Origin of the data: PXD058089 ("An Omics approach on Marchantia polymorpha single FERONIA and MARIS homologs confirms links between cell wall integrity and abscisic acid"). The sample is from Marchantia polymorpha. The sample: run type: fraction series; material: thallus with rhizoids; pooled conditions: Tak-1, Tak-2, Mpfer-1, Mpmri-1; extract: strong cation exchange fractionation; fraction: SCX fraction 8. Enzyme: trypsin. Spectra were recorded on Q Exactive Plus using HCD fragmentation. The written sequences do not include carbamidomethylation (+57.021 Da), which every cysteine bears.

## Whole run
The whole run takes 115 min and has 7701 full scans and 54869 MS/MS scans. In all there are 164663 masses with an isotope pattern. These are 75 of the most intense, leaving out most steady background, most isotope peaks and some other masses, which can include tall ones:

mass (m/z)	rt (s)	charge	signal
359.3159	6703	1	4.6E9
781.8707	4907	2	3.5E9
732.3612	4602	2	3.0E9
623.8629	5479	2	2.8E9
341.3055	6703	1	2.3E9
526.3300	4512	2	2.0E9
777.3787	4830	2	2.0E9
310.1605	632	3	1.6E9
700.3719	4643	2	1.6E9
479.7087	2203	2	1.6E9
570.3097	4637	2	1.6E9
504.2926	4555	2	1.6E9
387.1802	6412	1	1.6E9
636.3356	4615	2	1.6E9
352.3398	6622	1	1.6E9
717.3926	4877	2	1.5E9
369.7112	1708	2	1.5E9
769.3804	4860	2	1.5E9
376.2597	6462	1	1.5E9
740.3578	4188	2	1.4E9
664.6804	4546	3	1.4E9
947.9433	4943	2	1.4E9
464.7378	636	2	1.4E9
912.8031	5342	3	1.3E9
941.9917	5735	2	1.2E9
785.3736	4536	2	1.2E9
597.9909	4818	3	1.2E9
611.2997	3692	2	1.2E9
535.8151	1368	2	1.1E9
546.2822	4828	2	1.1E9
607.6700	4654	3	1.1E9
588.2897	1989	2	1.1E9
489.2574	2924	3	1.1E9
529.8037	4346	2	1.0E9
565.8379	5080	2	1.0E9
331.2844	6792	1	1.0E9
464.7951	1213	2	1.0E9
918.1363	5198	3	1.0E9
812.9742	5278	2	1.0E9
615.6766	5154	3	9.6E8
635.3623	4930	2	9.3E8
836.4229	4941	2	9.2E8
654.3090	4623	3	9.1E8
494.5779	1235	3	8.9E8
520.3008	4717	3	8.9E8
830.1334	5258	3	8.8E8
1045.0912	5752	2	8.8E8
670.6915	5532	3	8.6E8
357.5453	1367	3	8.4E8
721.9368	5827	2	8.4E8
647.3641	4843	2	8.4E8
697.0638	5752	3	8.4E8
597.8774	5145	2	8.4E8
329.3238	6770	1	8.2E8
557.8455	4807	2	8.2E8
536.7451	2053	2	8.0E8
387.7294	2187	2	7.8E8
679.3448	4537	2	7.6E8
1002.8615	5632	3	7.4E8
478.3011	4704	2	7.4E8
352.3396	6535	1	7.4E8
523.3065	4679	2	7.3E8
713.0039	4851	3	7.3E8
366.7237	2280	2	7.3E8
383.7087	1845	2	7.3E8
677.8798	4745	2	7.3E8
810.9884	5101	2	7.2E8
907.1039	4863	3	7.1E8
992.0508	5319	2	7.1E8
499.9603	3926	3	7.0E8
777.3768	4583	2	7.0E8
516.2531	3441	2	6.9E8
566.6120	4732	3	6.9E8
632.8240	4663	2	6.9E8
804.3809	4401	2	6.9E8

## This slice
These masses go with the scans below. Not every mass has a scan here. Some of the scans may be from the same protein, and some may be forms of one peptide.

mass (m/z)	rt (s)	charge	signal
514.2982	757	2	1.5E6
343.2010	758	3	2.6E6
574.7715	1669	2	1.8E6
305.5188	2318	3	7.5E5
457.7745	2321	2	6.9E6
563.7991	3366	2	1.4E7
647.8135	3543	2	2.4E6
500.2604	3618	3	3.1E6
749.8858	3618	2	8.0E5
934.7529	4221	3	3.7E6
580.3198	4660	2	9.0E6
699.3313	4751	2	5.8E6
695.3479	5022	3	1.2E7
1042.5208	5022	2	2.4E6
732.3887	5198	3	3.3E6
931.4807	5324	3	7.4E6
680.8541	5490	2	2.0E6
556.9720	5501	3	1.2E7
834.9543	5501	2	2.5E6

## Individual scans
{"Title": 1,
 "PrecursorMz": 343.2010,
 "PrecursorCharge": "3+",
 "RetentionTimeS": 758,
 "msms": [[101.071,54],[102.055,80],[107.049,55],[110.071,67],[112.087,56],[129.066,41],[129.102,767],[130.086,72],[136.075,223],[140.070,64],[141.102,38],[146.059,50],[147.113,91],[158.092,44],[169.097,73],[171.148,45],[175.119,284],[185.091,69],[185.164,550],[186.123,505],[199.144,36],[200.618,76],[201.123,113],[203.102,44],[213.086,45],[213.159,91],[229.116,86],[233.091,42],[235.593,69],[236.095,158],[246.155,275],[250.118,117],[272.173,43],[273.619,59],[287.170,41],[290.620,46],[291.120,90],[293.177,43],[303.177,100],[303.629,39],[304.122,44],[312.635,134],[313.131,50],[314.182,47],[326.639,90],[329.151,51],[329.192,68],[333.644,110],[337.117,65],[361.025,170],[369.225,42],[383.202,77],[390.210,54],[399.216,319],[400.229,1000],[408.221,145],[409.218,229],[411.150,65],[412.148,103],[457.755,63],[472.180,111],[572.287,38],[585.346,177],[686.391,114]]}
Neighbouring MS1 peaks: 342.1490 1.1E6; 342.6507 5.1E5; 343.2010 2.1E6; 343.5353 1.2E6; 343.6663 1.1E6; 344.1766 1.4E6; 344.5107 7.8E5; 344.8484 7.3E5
Ions assigned: 400.229 is y4, 185.164 is a2, 186.123 is int(GK), 399.216 is y8-H2O^2+, 175.119 is y1, 246.155 is y2, 585.346 is y6, 408.221 is y8^2+, 686.391 is y7, 201.123 is int(VE-CO), 303.177 is y3, 213.159 is b2, 229.116 is int(VE), 102.055 is imm E, 383.202 is y4-NH3, 200.618 is y4^2+, 457.755 is y9^2+, 112.087 is imm R-NH3, 101.071 is int(GA-CO), 158.092 is y1-NH3, 293.177 is y6^2+, 129.066 is int(GA), 287.170 is int(TGK)
Suggested sequence: LVETGKPGAR
Confidence in the match: 99%
Other possibilities: n/a
Source protein: GST N-terminal domain-containing protein (AXG93_669s1070, A0A176WAB1)

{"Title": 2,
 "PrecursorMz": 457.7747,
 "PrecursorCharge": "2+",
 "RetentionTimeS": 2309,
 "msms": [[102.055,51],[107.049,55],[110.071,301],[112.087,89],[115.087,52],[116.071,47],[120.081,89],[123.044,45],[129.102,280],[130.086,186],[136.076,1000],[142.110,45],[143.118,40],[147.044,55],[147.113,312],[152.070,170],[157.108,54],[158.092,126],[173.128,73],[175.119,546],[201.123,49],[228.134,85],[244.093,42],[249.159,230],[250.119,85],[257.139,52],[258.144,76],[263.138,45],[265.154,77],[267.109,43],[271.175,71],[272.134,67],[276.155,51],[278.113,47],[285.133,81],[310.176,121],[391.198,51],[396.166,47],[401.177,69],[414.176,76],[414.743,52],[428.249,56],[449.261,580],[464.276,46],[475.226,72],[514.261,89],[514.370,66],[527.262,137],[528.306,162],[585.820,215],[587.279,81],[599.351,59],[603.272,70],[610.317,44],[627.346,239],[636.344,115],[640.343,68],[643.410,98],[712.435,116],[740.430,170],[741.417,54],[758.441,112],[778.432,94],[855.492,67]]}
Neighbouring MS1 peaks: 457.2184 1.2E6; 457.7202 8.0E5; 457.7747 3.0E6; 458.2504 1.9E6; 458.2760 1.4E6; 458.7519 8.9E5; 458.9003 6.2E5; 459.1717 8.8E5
Ions assigned: 449.261 is parent-NH3^2+, 175.119 is y1, 627.346 is b5, 740.430 is b6, 158.092 is y1-NH3, 712.435 is a6, 758.441 is y6, 643.410 is y5, 112.087 is imm R-NH3, 514.261 is b4, 271.175 is y2-NH3, 401.177 is b3, 272.134 is b2, 514.370 is y4, 599.351 is a5, 157.108 is y1-H2O, 741.417 is y6-NH3, 102.055 is imm E, 610.317 is b5-NH3
Suggested sequence: RDELLLR
Confidence in the match: 99%
Other possibilities: n/a
Source protein: GST N-terminal domain-containing protein (AXG93_669s1070, A0A176WAB1)

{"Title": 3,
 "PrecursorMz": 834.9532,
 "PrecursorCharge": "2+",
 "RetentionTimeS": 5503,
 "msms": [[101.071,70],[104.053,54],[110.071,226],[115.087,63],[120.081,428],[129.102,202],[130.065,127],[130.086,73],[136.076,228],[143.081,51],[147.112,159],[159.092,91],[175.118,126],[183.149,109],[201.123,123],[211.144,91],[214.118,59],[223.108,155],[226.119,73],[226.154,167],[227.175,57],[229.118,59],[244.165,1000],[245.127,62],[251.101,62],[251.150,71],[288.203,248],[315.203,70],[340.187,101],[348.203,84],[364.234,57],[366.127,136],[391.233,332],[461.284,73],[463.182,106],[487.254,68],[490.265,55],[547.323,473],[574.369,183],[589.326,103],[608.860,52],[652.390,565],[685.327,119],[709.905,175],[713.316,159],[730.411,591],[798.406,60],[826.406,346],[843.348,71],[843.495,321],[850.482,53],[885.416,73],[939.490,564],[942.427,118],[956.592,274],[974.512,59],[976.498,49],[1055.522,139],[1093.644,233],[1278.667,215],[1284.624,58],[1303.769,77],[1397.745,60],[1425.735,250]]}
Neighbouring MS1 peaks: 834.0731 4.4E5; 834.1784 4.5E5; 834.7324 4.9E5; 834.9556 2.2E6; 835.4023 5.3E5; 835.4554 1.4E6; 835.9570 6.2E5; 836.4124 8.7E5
Ions assigned: 244.165 is y2, 730.411 is y6, 652.390 is y11^2+, 939.490 is b8, 547.323 is y9^2+, 120.081 is imm F, 826.406 is b7, 391.233 is y3, 843.495 is y7, 1425.735 is b12, 1093.644 is y9, 136.076 is imm Y, 110.071 is imm H, 1278.667 is b11, 129.102 is y1-H2O, 574.369 is int(PLHLI), 709.905 is y12^2+, 226.154 is y2-H2O, 713.316 is b6, 147.112 is y1, 223.108 is a2, 366.127 is b3, 685.327 is a6, 183.149 is int(PL-CO), 463.182 is b4, 340.187 is int(PLE), 211.144 is int(PL), 348.203 is int(PLH), 1303.769 is y11, 461.284 is int(PLHL), 130.086 is y1-NH3, 251.150 is int(LH), 487.254 is int(PLEF), 245.127 is int(FP), 251.101 is b2, 1397.745 is a12, 227.175 is int(LI), 364.234 is int(LHL)
Suggested sequence: SYDPLHLIPLEFPK
Confidence in the match: 99%
Other possibilities: n/a
Source protein: Homoserine kinase (AXG93_900s1080, A0A176W3N8)

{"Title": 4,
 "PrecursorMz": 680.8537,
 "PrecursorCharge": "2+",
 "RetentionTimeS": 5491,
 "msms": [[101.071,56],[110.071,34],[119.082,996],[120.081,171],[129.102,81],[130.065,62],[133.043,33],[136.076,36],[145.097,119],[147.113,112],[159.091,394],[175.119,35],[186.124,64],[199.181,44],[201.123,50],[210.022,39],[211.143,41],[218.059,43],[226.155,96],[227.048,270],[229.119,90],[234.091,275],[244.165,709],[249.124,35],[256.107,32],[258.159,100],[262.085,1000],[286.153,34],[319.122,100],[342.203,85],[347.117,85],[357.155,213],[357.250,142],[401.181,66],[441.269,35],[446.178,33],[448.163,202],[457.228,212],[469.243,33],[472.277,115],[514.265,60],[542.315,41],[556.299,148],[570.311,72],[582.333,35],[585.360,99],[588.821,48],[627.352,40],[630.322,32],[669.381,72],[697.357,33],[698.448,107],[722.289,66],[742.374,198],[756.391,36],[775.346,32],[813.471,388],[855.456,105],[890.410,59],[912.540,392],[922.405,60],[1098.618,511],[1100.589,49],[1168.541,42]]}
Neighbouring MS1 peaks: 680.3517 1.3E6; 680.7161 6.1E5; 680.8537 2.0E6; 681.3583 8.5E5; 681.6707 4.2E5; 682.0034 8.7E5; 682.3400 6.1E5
Ions assigned: 262.085 is b2, 244.165 is y2, 1098.618 is y9, 159.091 is imm W, 912.540 is y8, 813.471 is y7, 234.091 is a2, 457.228 is int(DLLD), 448.163 is b3, 357.250 is y3, 472.277 is y4, 147.113 is y1, 698.448 is y6, 319.122 is int(CW-CO), 258.159 is int(WV-CO), 585.360 is y5, 226.155 is y2-H2O, 229.119 is int(DL), 347.117 is int(CW), 342.203 is int(DLL), 129.102 is y1-H2O, 401.181 is int(WVD), 514.265 is int(WVDL), 201.123 is int(DL-CO), 211.143 is int(IP), 441.269 is int(VDLL), 286.153 is int(WV), 133.043 is imm C(cam), 775.346 is b6
Suggested sequence: TCWVDLLDIPK with an M+1 precursor
Confidence in the match: 99%
Other possibilities: n/a
Source protein: GST N-terminal domain-containing protein (Mp_6g01520, A0AAF6BMF4)

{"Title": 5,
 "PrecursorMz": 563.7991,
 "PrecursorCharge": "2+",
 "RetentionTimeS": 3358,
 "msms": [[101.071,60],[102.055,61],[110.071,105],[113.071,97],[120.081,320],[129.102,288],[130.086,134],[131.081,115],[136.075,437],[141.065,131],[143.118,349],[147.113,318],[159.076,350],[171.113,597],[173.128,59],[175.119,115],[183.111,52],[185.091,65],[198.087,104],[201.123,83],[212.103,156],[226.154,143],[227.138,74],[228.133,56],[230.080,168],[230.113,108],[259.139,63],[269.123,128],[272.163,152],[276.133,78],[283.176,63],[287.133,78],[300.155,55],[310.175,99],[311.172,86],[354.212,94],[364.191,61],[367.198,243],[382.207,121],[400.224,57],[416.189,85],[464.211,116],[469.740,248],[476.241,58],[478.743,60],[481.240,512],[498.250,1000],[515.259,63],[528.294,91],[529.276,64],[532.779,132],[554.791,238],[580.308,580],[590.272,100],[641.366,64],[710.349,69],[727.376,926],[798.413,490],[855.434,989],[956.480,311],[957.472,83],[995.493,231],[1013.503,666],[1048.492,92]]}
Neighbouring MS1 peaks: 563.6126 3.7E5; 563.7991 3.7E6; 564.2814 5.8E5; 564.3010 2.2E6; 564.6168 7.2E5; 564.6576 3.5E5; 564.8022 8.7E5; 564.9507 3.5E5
Ions assigned: 498.250 is y10-H2O^2+, 855.434 is y8, 727.376 is y6, 1013.503 is y10, 171.113 is b2, 580.308 is y5, 481.240 is y4, 798.413 is y7, 136.075 is imm Y, 159.076 is int(GT), 143.118 is a2, 120.081 is imm F, 147.113 is y1, 956.480 is y9, 129.102 is y1-H2O, 469.740 is y9-H2O^2+, 367.198 is y3, 554.791 is parent-H2O^2+, 995.493 is y10-H2O, 212.103 is int(TGA-H2O), 272.163 is b3, 130.086 is y1-NH3, 141.065 is int(GT-H2O), 382.207 is b5-H2O, 464.211 is y4-NH3, 131.081 is int(GT-CO), 230.113 is int(TGA), 310.175 is y2, 311.172 is b4-H2O, 287.133 is int(GTGA), 276.133 is int(GAF), 710.349 is y6-NH3, 529.276 is b6-H2O, 364.191 is y6^2+, 478.743 is y9^2+
Suggested sequence: LGTGAFVNGYK
Confidence in the match: 99%
Other possibilities: n/a
Source protein: GST N-terminal domain-containing protein (AXG93_669s1070, A0A176WAB1)

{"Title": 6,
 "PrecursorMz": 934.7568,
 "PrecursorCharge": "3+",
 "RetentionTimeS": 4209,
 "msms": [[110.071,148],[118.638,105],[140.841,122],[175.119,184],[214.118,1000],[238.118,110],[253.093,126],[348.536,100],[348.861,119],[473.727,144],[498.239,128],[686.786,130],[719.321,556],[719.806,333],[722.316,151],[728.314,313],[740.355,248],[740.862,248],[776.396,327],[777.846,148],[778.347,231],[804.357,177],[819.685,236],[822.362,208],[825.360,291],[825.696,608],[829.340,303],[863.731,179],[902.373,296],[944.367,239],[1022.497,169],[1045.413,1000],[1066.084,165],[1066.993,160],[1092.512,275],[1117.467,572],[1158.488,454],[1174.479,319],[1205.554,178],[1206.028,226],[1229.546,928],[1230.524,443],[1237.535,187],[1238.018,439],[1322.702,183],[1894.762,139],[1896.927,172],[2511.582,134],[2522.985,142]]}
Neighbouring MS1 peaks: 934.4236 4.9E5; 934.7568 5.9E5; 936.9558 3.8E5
Ions assigned: 1045.413 is y9, 1229.546 is y11, 1117.467 is b11, 1158.488 is y10, 1174.479 is b12, 728.314 is b15-H2O^2+, 829.340 is y7, 902.373 is b8, 944.367 is y8, 778.347 is b16-H2O^2+ isotope, 822.362 is b17^2+, 175.119 is y1, 110.071 is imm H, 777.846 is b16-H2O^2+, 686.786 is b14^2+, 498.239 is y4, 253.093 is b2
Suggested sequence: HDAFGCTISGAGPTTVAITDSEDEGHR with an M+1 precursor
Confidence in the match: 90%
Other possibilities: n/a
Source protein: Homoserine kinase (AXG93_900s1080, A0A176W3N8)

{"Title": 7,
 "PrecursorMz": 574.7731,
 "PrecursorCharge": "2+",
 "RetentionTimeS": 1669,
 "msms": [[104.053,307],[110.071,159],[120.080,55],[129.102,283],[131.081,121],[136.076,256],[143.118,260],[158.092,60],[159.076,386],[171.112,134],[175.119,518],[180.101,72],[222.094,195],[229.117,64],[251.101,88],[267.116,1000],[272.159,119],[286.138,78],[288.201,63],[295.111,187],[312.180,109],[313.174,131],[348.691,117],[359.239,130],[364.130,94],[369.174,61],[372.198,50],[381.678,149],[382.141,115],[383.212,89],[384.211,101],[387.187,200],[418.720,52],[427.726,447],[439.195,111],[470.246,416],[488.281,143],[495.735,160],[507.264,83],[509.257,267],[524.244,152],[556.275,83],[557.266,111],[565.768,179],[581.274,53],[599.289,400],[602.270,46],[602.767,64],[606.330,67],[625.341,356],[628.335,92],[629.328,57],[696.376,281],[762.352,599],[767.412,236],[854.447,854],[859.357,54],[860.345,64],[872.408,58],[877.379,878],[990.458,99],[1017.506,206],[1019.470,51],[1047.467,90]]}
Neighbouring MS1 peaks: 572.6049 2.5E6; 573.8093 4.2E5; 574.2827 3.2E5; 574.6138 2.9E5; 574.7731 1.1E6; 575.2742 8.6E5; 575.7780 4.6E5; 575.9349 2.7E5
Ions assigned: 877.379 is y7, 762.352 is y6, 175.119 is y1, 470.246 is y4, 599.289 is y5, 159.076 is b2, 143.118 is int(GL-CO), 136.076 is imm Y, 387.187 is b4, 565.768 is parent-H2O^2+, 495.735 is y8^2+, 110.071 is imm H, 524.244 is y9^2+, 381.678 is y6^2+, 171.112 is int(GL), 131.081 is a2, 272.159 is b3, 439.195 is y7^2+, 312.180 is y2, 990.458 is y8, 383.212 is y3, 286.138 is int(GLD), 229.117 is int(LD), 860.345 is y7-NH3, 369.174 is b4-H2O, 158.092 is y1-NH3, 859.357 is y7-H2O, 581.274 is y5-H2O
Suggested sequence: TGLDYESAHR
Confidence in the match: 99%
Other possibilities: n/a
Source protein: GST N-terminal domain-containing protein (Mp_6g01520, A0AAF6BMF4)

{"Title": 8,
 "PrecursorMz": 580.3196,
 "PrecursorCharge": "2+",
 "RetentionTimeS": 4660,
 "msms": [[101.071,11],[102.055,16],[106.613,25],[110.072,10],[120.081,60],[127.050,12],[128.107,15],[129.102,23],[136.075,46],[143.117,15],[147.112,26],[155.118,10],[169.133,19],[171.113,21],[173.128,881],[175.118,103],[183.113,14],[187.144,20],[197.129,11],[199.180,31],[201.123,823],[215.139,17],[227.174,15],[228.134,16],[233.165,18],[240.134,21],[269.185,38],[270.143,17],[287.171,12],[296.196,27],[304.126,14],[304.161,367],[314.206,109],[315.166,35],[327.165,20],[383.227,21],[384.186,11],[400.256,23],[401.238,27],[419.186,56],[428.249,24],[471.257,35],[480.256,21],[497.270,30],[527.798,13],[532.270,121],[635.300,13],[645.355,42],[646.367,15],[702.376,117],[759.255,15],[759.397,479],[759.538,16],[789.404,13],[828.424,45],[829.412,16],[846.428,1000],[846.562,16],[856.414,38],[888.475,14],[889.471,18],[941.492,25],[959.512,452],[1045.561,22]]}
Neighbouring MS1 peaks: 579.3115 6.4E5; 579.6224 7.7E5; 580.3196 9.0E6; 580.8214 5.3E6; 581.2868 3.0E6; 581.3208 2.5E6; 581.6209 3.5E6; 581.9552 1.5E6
Ions assigned: 846.428 is y8, 173.128 is a2, 201.123 is b2, 759.397 is y7, 959.512 is y9, 304.161 is y2, 532.270 is y4, 702.376 is y6, 314.206 is b3, 175.118 is y1, 419.186 is y3, 828.424 is y8-H2O, 645.355 is y5, 471.257 is y9-H2O^2+, 315.166 is int(LSGG), 199.180 is int(LL-CO), 497.270 is b6-H2O, 401.238 is b4, 296.196 is b3-H2O, 480.256 is y9^2+, 171.113 is int(GI), 383.227 is b4-H2O, 228.134 is int(GGI), 102.055 is imm E, 227.174 is int(LL), 143.117 is int(GI-CO), 183.113 is b2-H2O, 527.798 is y10-H2O^2+
Suggested sequence: SLLSGGILDER
Confidence in the match: 99%
Other possibilities: n/a
Source protein: Uncharacterized protein (AXG93_3415s1130, A0A176WG00)

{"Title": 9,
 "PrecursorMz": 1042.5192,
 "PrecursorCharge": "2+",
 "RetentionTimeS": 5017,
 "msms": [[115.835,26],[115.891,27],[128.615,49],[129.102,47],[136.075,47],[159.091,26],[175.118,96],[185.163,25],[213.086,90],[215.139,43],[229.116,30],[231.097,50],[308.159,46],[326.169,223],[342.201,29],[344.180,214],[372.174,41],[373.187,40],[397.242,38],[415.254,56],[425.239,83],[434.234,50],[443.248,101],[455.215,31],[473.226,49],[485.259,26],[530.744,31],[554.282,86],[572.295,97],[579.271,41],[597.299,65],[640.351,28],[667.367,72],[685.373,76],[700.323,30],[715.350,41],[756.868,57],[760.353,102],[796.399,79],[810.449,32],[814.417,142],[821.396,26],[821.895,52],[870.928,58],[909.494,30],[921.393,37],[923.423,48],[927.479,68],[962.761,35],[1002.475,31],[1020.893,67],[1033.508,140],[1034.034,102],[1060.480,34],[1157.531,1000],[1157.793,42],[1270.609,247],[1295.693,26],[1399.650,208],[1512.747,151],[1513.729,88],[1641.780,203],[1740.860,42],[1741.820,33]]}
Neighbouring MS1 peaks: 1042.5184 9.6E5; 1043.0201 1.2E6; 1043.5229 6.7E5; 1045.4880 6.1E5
Ions assigned: 1157.531 is y9, 1270.609 is y10, 326.169 is b3-H2O, 344.180 is b3, 1399.650 is y11, 1641.780 is y13, 1512.747 is y12, 814.417 is b7, 1033.508 is parent-H2O^2+, 760.353 is y6, 443.248 is b4, 572.295 is b5, 175.118 is y1, 213.086 is b2-H2O, 554.282 is b5-H2O, 425.239 is b4-H2O, 796.399 is b7-H2O, 685.373 is b6, 667.367 is b6-H2O, 927.479 is y15^2+, 597.299 is y5, 870.928 is y14^2+, 756.868 is y12^2+, 415.254 is a4, 821.895 is y13^2+ isotope, 434.234 is y4, 231.097 is b2, 923.423 is y7, 136.075 is imm Y, 215.139 is int(TL), 1740.860 is y14, 372.174 is int(ELE), 579.271 is y9^2+, 1060.480 is y8, 530.744 is y8^2+, 700.323 is y11^2+, 229.116 is int(VE), 909.494 is b8-H2O, 342.201 is int(LVE), 485.259 is int(ELEL), 821.396 is y13^2+
Suggested sequence: ETLVELELPHYYYSTAR
Confidence in the match: 99%
Other possibilities: n/a
Source protein: GST N-terminal domain-containing protein (AXG93_669s1070, A0A176WAB1)

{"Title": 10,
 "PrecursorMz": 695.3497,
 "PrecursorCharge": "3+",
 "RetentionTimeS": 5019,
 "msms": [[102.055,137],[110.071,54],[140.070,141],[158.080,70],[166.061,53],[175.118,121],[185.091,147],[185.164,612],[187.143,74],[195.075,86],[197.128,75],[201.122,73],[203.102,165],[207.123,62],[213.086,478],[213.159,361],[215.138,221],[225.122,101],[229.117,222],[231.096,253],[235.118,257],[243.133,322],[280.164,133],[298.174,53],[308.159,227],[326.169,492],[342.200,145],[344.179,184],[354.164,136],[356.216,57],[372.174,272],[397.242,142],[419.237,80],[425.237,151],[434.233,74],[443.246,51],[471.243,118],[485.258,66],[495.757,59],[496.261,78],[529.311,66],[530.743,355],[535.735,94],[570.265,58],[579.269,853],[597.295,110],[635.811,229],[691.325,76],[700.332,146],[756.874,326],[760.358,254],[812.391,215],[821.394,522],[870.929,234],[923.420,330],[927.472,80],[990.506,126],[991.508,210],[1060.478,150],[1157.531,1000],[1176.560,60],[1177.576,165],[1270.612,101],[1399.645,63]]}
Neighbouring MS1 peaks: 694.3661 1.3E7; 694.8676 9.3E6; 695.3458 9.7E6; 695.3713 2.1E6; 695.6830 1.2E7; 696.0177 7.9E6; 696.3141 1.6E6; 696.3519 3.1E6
The same neutral mass as scan 9, in a different charge state and at about the same time. The peaks in common include that scan's y9^2+, y10, y11, y11^2+, y12^2+, y13^2+, y14^2+ and y15^2+.
Ions assigned: 1157.531 is y9, 579.269 is y9^2+, 185.164 is int(LV-CO), 821.394 is y13^2+, 326.169 is b3-H2O, 213.086 is b2-H2O, 213.159 is int(LV), 530.743 is y8^2+, 923.420 is y7, 756.874 is y12^2+, 243.133 is int(EL), 372.174 is int(ELE), 235.118 is int(PH), 760.358 is y6, 231.096 is b2, 870.929 is y14^2+, 635.811 is y10^2+, 229.117 is int(VE), 215.138 is int(TL), 812.391 is y13-H2O^2+, 344.179 is b3, 203.102 is a2, 425.237 is b4-H2O, 1060.478 is y8, 700.332 is y11^2+, 342.200 is int(LVE), 102.055 is a1, 354.164 is int(ELE-H2O), 175.118 is y1, 471.243 is int(VELE), 597.295 is y5, 225.122 is int(EL-H2O), 1270.612 is y10, 927.472 is y15^2+, 691.325 is y11-H2O^2+, 197.128 is int(TL-H2O), 187.143 is int(TL-CO), 434.233 is y4, 201.122 is int(VE-CO), 485.258 is int(ELEL), 1399.645 is y11, 207.123 is int(PH-CO), 570.265 is y9-H2O^2+, 356.216 is int(LEL), 110.071 is imm H, 443.246 is b4
Suggested sequence: ETLVELELPHYYYSTAR
Confidence in the match: 99%
Other possibilities: n/a
Source protein: GST N-terminal domain-containing protein (AXG93_669s1070, A0A176WAB1)

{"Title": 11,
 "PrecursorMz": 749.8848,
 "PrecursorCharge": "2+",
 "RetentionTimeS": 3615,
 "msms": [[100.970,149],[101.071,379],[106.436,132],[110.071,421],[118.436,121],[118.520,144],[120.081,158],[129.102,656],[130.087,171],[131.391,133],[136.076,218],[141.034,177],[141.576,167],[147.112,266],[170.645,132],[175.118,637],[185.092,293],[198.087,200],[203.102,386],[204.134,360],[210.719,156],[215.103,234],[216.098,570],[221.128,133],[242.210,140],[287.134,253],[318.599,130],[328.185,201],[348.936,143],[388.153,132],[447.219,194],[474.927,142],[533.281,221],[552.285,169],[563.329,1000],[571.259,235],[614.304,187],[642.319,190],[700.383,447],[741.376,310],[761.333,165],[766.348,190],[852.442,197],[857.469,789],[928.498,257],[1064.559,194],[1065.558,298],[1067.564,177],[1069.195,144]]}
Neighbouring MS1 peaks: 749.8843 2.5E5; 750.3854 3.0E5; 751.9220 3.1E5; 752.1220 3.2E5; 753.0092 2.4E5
Ions assigned: 857.469 is y8, 129.102 is y1-H2O, 216.098 is b2, 110.071 is imm H, 204.134 is y2, 741.376 is parent-NH3^2+, 1065.558 is y10, 147.112 is y1, 928.498 is y9, 287.134 is b3, 571.259 is b5, 533.281 is y10^2+, 198.087 is b2-H2O, 852.442 is b8, 447.219 is y4, 130.087 is y1-NH3, 120.081 is imm F
Suggested sequence: NTAFHAPLSLNEGK
Confidence in the match: 99%
Other possibilities: n/a
Source protein: GST N-terminal domain-containing protein (Mp_6g01520, A0AAF6BMF4)

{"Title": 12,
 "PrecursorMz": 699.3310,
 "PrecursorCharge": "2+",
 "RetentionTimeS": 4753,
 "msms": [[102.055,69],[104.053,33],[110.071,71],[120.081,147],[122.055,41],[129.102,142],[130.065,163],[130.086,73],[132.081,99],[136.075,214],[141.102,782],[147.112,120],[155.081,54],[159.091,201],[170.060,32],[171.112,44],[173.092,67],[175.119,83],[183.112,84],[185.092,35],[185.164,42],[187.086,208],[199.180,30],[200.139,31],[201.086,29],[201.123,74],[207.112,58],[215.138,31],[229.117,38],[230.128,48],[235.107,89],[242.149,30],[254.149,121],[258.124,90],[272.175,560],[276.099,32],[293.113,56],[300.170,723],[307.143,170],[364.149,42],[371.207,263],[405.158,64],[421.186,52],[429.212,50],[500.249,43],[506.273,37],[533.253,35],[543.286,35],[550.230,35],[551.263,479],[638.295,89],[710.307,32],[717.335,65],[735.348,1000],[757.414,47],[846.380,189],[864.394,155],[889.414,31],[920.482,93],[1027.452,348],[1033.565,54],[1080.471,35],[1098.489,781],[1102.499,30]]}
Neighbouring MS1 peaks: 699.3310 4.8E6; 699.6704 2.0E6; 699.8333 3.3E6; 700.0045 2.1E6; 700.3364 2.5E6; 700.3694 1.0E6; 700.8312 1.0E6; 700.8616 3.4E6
Ions assigned: 735.348 is y6, 1098.489 is y9, 300.170 is b2, 272.175 is a2, 551.263 is y4, 1027.452 is y8, 371.207 is b3, 136.075 is imm Y, 159.091 is imm W, 846.380 is y7-H2O, 307.143 is y2, 864.394 is y7, 120.081 is imm F, 129.102 is y1-H2O, 147.112 is y1, 258.124 is int(WA), 638.295 is y5, 235.107 is int(AY), 130.086 is y1-NH3, 102.055 is imm E, 717.335 is y6-H2O, 405.158 is int(PFC), 207.112 is int(AY-CO), 293.113 is int(YE), 421.186 is int(WAY), 429.212 is int(PSPF), 230.128 is int(WA-CO), 364.149 is int(AYE), 533.253 is y4-H2O, 550.230 is int(WAYE), 185.092 is int(PS), 1080.471 is y9-H2O
Suggested sequence: LWAYEPSPFCK
Confidence in the match: 99%
Other possibilities: n/a
Source protein: GST N-terminal domain-containing protein (AXG93_669s1070, A0A176WAB1)

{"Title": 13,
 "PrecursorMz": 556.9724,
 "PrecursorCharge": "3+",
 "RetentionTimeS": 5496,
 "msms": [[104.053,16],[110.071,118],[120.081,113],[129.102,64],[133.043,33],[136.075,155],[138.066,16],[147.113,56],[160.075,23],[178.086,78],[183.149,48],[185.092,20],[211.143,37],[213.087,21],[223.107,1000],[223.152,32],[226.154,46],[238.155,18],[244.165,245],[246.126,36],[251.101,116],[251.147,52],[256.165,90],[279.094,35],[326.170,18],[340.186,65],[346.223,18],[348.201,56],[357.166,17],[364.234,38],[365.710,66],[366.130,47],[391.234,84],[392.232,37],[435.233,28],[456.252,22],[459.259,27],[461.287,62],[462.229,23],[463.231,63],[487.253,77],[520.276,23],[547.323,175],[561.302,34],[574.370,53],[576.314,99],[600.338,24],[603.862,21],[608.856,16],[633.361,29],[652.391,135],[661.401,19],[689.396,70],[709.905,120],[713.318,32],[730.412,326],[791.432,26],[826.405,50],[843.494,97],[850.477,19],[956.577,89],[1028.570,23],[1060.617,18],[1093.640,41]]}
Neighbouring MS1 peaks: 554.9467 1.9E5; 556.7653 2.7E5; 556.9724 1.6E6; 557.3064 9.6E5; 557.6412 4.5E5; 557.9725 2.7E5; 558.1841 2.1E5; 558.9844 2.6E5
Same neutral mass as scan 3, in a different charge state and at about the same time. Shared peaks include scan 3's y2, y3, y6, y7, y9, y9^2+, y11^2+ and y12^2+.
Ions assigned: 223.107 is a2, 730.412 is y6, 244.165 is y2, 547.323 is y9^2+, 136.075 is imm Y, 652.391 is y11^2+, 709.905 is y12^2+, 110.071 is imm H, 251.101 is b2, 120.081 is imm F, 843.494 is y7, 956.577 is y8, 391.234 is y3, 487.253 is int(PLEF), 365.710 is y6^2+, 340.186 is int(PLE), 129.102 is y1-H2O, 463.231 is int(DPLH), 461.287 is int(PLHL), 348.201 is int(PLH), 147.113 is y1, 574.370 is int(PLHLI), 826.405 is b7, 183.149 is int(PL-CO), 366.130 is b3, 226.154 is y2-H2O, 1093.640 is y9, 364.234 is int(LHL), 211.143 is int(PL), 713.318 is b6, 633.361 is y5, 791.432 is y13^2+, 520.276 is y4, 603.862 is y10^2+, 213.087 is int(DP), 185.092 is int(DP-CO), 326.170 is int(DPL), 357.166 is b6^2+
Suggested sequence: SYDPLHLIPLEFPK
Confidence in the match: 99%
Other possibilities: n/a
Source protein: Homoserine kinase (AXG93_900s1080, A0A176W3N8)

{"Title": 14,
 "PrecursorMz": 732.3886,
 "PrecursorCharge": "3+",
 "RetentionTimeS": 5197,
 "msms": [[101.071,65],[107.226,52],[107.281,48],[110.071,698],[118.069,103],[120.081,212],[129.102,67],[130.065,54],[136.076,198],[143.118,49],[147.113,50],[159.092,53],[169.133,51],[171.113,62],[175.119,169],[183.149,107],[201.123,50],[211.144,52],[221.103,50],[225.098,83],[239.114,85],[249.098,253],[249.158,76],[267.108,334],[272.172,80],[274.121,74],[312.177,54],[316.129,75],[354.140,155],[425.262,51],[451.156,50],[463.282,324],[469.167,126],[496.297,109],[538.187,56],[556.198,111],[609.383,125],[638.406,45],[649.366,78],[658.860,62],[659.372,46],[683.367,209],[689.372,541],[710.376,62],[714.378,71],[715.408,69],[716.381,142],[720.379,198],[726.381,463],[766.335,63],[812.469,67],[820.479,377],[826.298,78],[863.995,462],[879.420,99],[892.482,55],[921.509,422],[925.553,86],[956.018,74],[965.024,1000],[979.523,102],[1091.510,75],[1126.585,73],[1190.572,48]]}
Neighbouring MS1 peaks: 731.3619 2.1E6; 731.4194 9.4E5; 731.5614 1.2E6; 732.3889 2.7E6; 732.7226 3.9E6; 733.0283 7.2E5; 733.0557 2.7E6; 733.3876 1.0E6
Ions assigned: 965.024 is y17^2+, 110.071 is imm H, 689.372 is y18^3+, 726.381 is parent-H2O^3+, 863.995 is y15^2+, 921.509 is y16^2+, 820.479 is y14^2+, 267.108 is b2, 463.282 is y8^2+, 249.098 is b2-H2O, 136.076 is imm Y, 175.119 is y1, 354.140 is b3, 469.167 is b4, 556.198 is b5, 183.149 is int(PL-CO), 879.420 is b8, 925.553 is y8, 239.114 is a2, 225.098 is int(HS), 272.172 is y2, 956.018 is y17-H2O^2+, 715.408 is y12^2+, 812.469 is y7, 766.335 is b7, 538.187 is b5-H2O, 211.144 is int(PL), 451.156 is b4-H2O, 201.123 is int(IS), 638.406 is y5
Suggested sequence: [+42.0106]-SHSDSPLILYDISSPLRPR
Confidence in the match: 99%
Other possibilities: n/a
Source protein: GST N-terminal domain-containing protein (Mp_6g01520, A0AAF6BMF4)

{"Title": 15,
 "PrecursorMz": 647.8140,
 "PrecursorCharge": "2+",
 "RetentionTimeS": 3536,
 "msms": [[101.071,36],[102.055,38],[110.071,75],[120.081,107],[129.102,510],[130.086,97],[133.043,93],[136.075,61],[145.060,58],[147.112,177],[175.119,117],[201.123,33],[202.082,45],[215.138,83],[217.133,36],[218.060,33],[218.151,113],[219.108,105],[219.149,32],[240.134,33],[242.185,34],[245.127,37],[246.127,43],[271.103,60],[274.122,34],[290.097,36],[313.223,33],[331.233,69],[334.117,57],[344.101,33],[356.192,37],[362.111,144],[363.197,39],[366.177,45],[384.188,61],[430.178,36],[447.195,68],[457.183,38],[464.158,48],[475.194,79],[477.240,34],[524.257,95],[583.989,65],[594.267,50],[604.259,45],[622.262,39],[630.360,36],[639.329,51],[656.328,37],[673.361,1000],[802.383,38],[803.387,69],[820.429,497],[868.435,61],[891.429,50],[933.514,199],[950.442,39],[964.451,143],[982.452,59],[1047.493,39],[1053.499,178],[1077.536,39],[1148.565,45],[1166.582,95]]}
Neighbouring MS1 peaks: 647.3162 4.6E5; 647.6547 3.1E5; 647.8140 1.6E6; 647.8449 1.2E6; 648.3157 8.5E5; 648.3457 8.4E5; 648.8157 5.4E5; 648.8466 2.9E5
Ions assigned: 673.361 is y6, 820.429 is y7, 933.514 is y8, 362.111 is b4, 175.119 is y1, 120.081 is imm F, 133.043 is imm C(cam), 475.194 is b5, 145.060 is b2, 334.117 is a4, 594.267 is a6, 202.082 is b3, 604.259 is b6-H2O, 246.127 is int(CL-CO), 622.262 is b6, 363.197 is y3, 457.183 is b5-H2O, 656.328 is y6-NH3, 245.127 is int(FP), 217.133 is int(FP-CO), 477.240 is y4, 274.122 is int(CL), 344.101 is b4-H2O, 218.060 is int(GC)
Suggested sequence: SGGCLFPVNSTR
Confidence in the match: 99%
Other possibilities: n/a
Source protein: GST N-terminal domain-containing protein (Mp_6g01520, A0AAF6BMF4)

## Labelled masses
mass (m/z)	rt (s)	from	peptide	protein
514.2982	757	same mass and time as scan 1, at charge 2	LVETGKPGAR	GST N-terminal domain-containing protein (A0A176WAB1)
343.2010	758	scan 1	LVETGKPGAR	GST N-terminal domain-containing protein (A0A176WAB1)
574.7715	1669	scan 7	TGLDYESAHR	GST N-terminal domain-containing protein (A0AAF6BMF4)
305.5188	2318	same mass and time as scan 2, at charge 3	RDELLLR	GST N-terminal domain-containing protein (A0A176WAB1)
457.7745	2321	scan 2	RDELLLR	GST N-terminal domain-containing protein (A0A176WAB1)
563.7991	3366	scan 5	LGTGAFVNGYK	GST N-terminal domain-containing protein (A0A176WAB1)
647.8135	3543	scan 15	SGGCLFPVNSTR	GST N-terminal domain-containing protein (A0AAF6BMF4)
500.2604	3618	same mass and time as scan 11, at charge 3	NTAFHAPLSLNEGK	GST N-terminal domain-containing protein (A0AAF6BMF4)
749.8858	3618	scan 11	NTAFHAPLSLNEGK	GST N-terminal domain-containing protein (A0AAF6BMF4)
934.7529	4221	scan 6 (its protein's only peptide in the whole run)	HDAFGCTISGAGPTTVAITDSEDEGHR with an M+1 precursor	Homoserine kinase (A0A176W3N8) (rests on one peptide)
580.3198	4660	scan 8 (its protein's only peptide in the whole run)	SLLSGGILDER	Uncharacterized protein (A0A176WG00) (rests on one peptide)
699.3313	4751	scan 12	LWAYEPSPFCK	GST N-terminal domain-containing protein (A0A176WAB1)
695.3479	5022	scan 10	ETLVELELPHYYYSTAR	GST N-terminal domain-containing protein (A0A176WAB1)
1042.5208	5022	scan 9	ETLVELELPHYYYSTAR	GST N-terminal domain-containing protein (A0A176WAB1)
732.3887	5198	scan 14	[+42.0106]-SHSDSPLILYDISSPLRPR	GST N-terminal domain-containing protein (A0AAF6BMF4)
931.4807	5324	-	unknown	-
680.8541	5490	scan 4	TCWVDLLDIPK with an M+1 precursor	GST N-terminal domain-containing protein (A0AAF6BMF4)
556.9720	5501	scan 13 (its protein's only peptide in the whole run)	SYDPLHLIPLEFPK	Homoserine kinase (A0A176W3N8) (rests on one peptide)
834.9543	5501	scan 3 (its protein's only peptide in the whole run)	SYDPLHLIPLEFPK	Homoserine kinase (A0A176W3N8) (rests on one peptide)

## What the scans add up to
- Scans 1, 2, 5, 9, 10 and 12: 5 peptides of GST N-terminal domain-containing protein (AXG93_669s1070, A0A176WAB1). These scans cover residues 163-173, 197-206, 332-342, 346-362 and 367-373 of its 413 residues.
- Scans 3, 6 and 13: 2 peptides of Homoserine kinase (AXG93_900s1080, A0A176W3N8). These scans cover residues 254-267 and 415-441 of its 478 residues.
- Scans 4, 7, 11, 14 and 15: 5 peptides of GST N-terminal domain-containing protein (Mp_6g01520, A0AAF6BMF4). These scans cover residues 2-20, 42-52 and 102-137 of its 278 residues.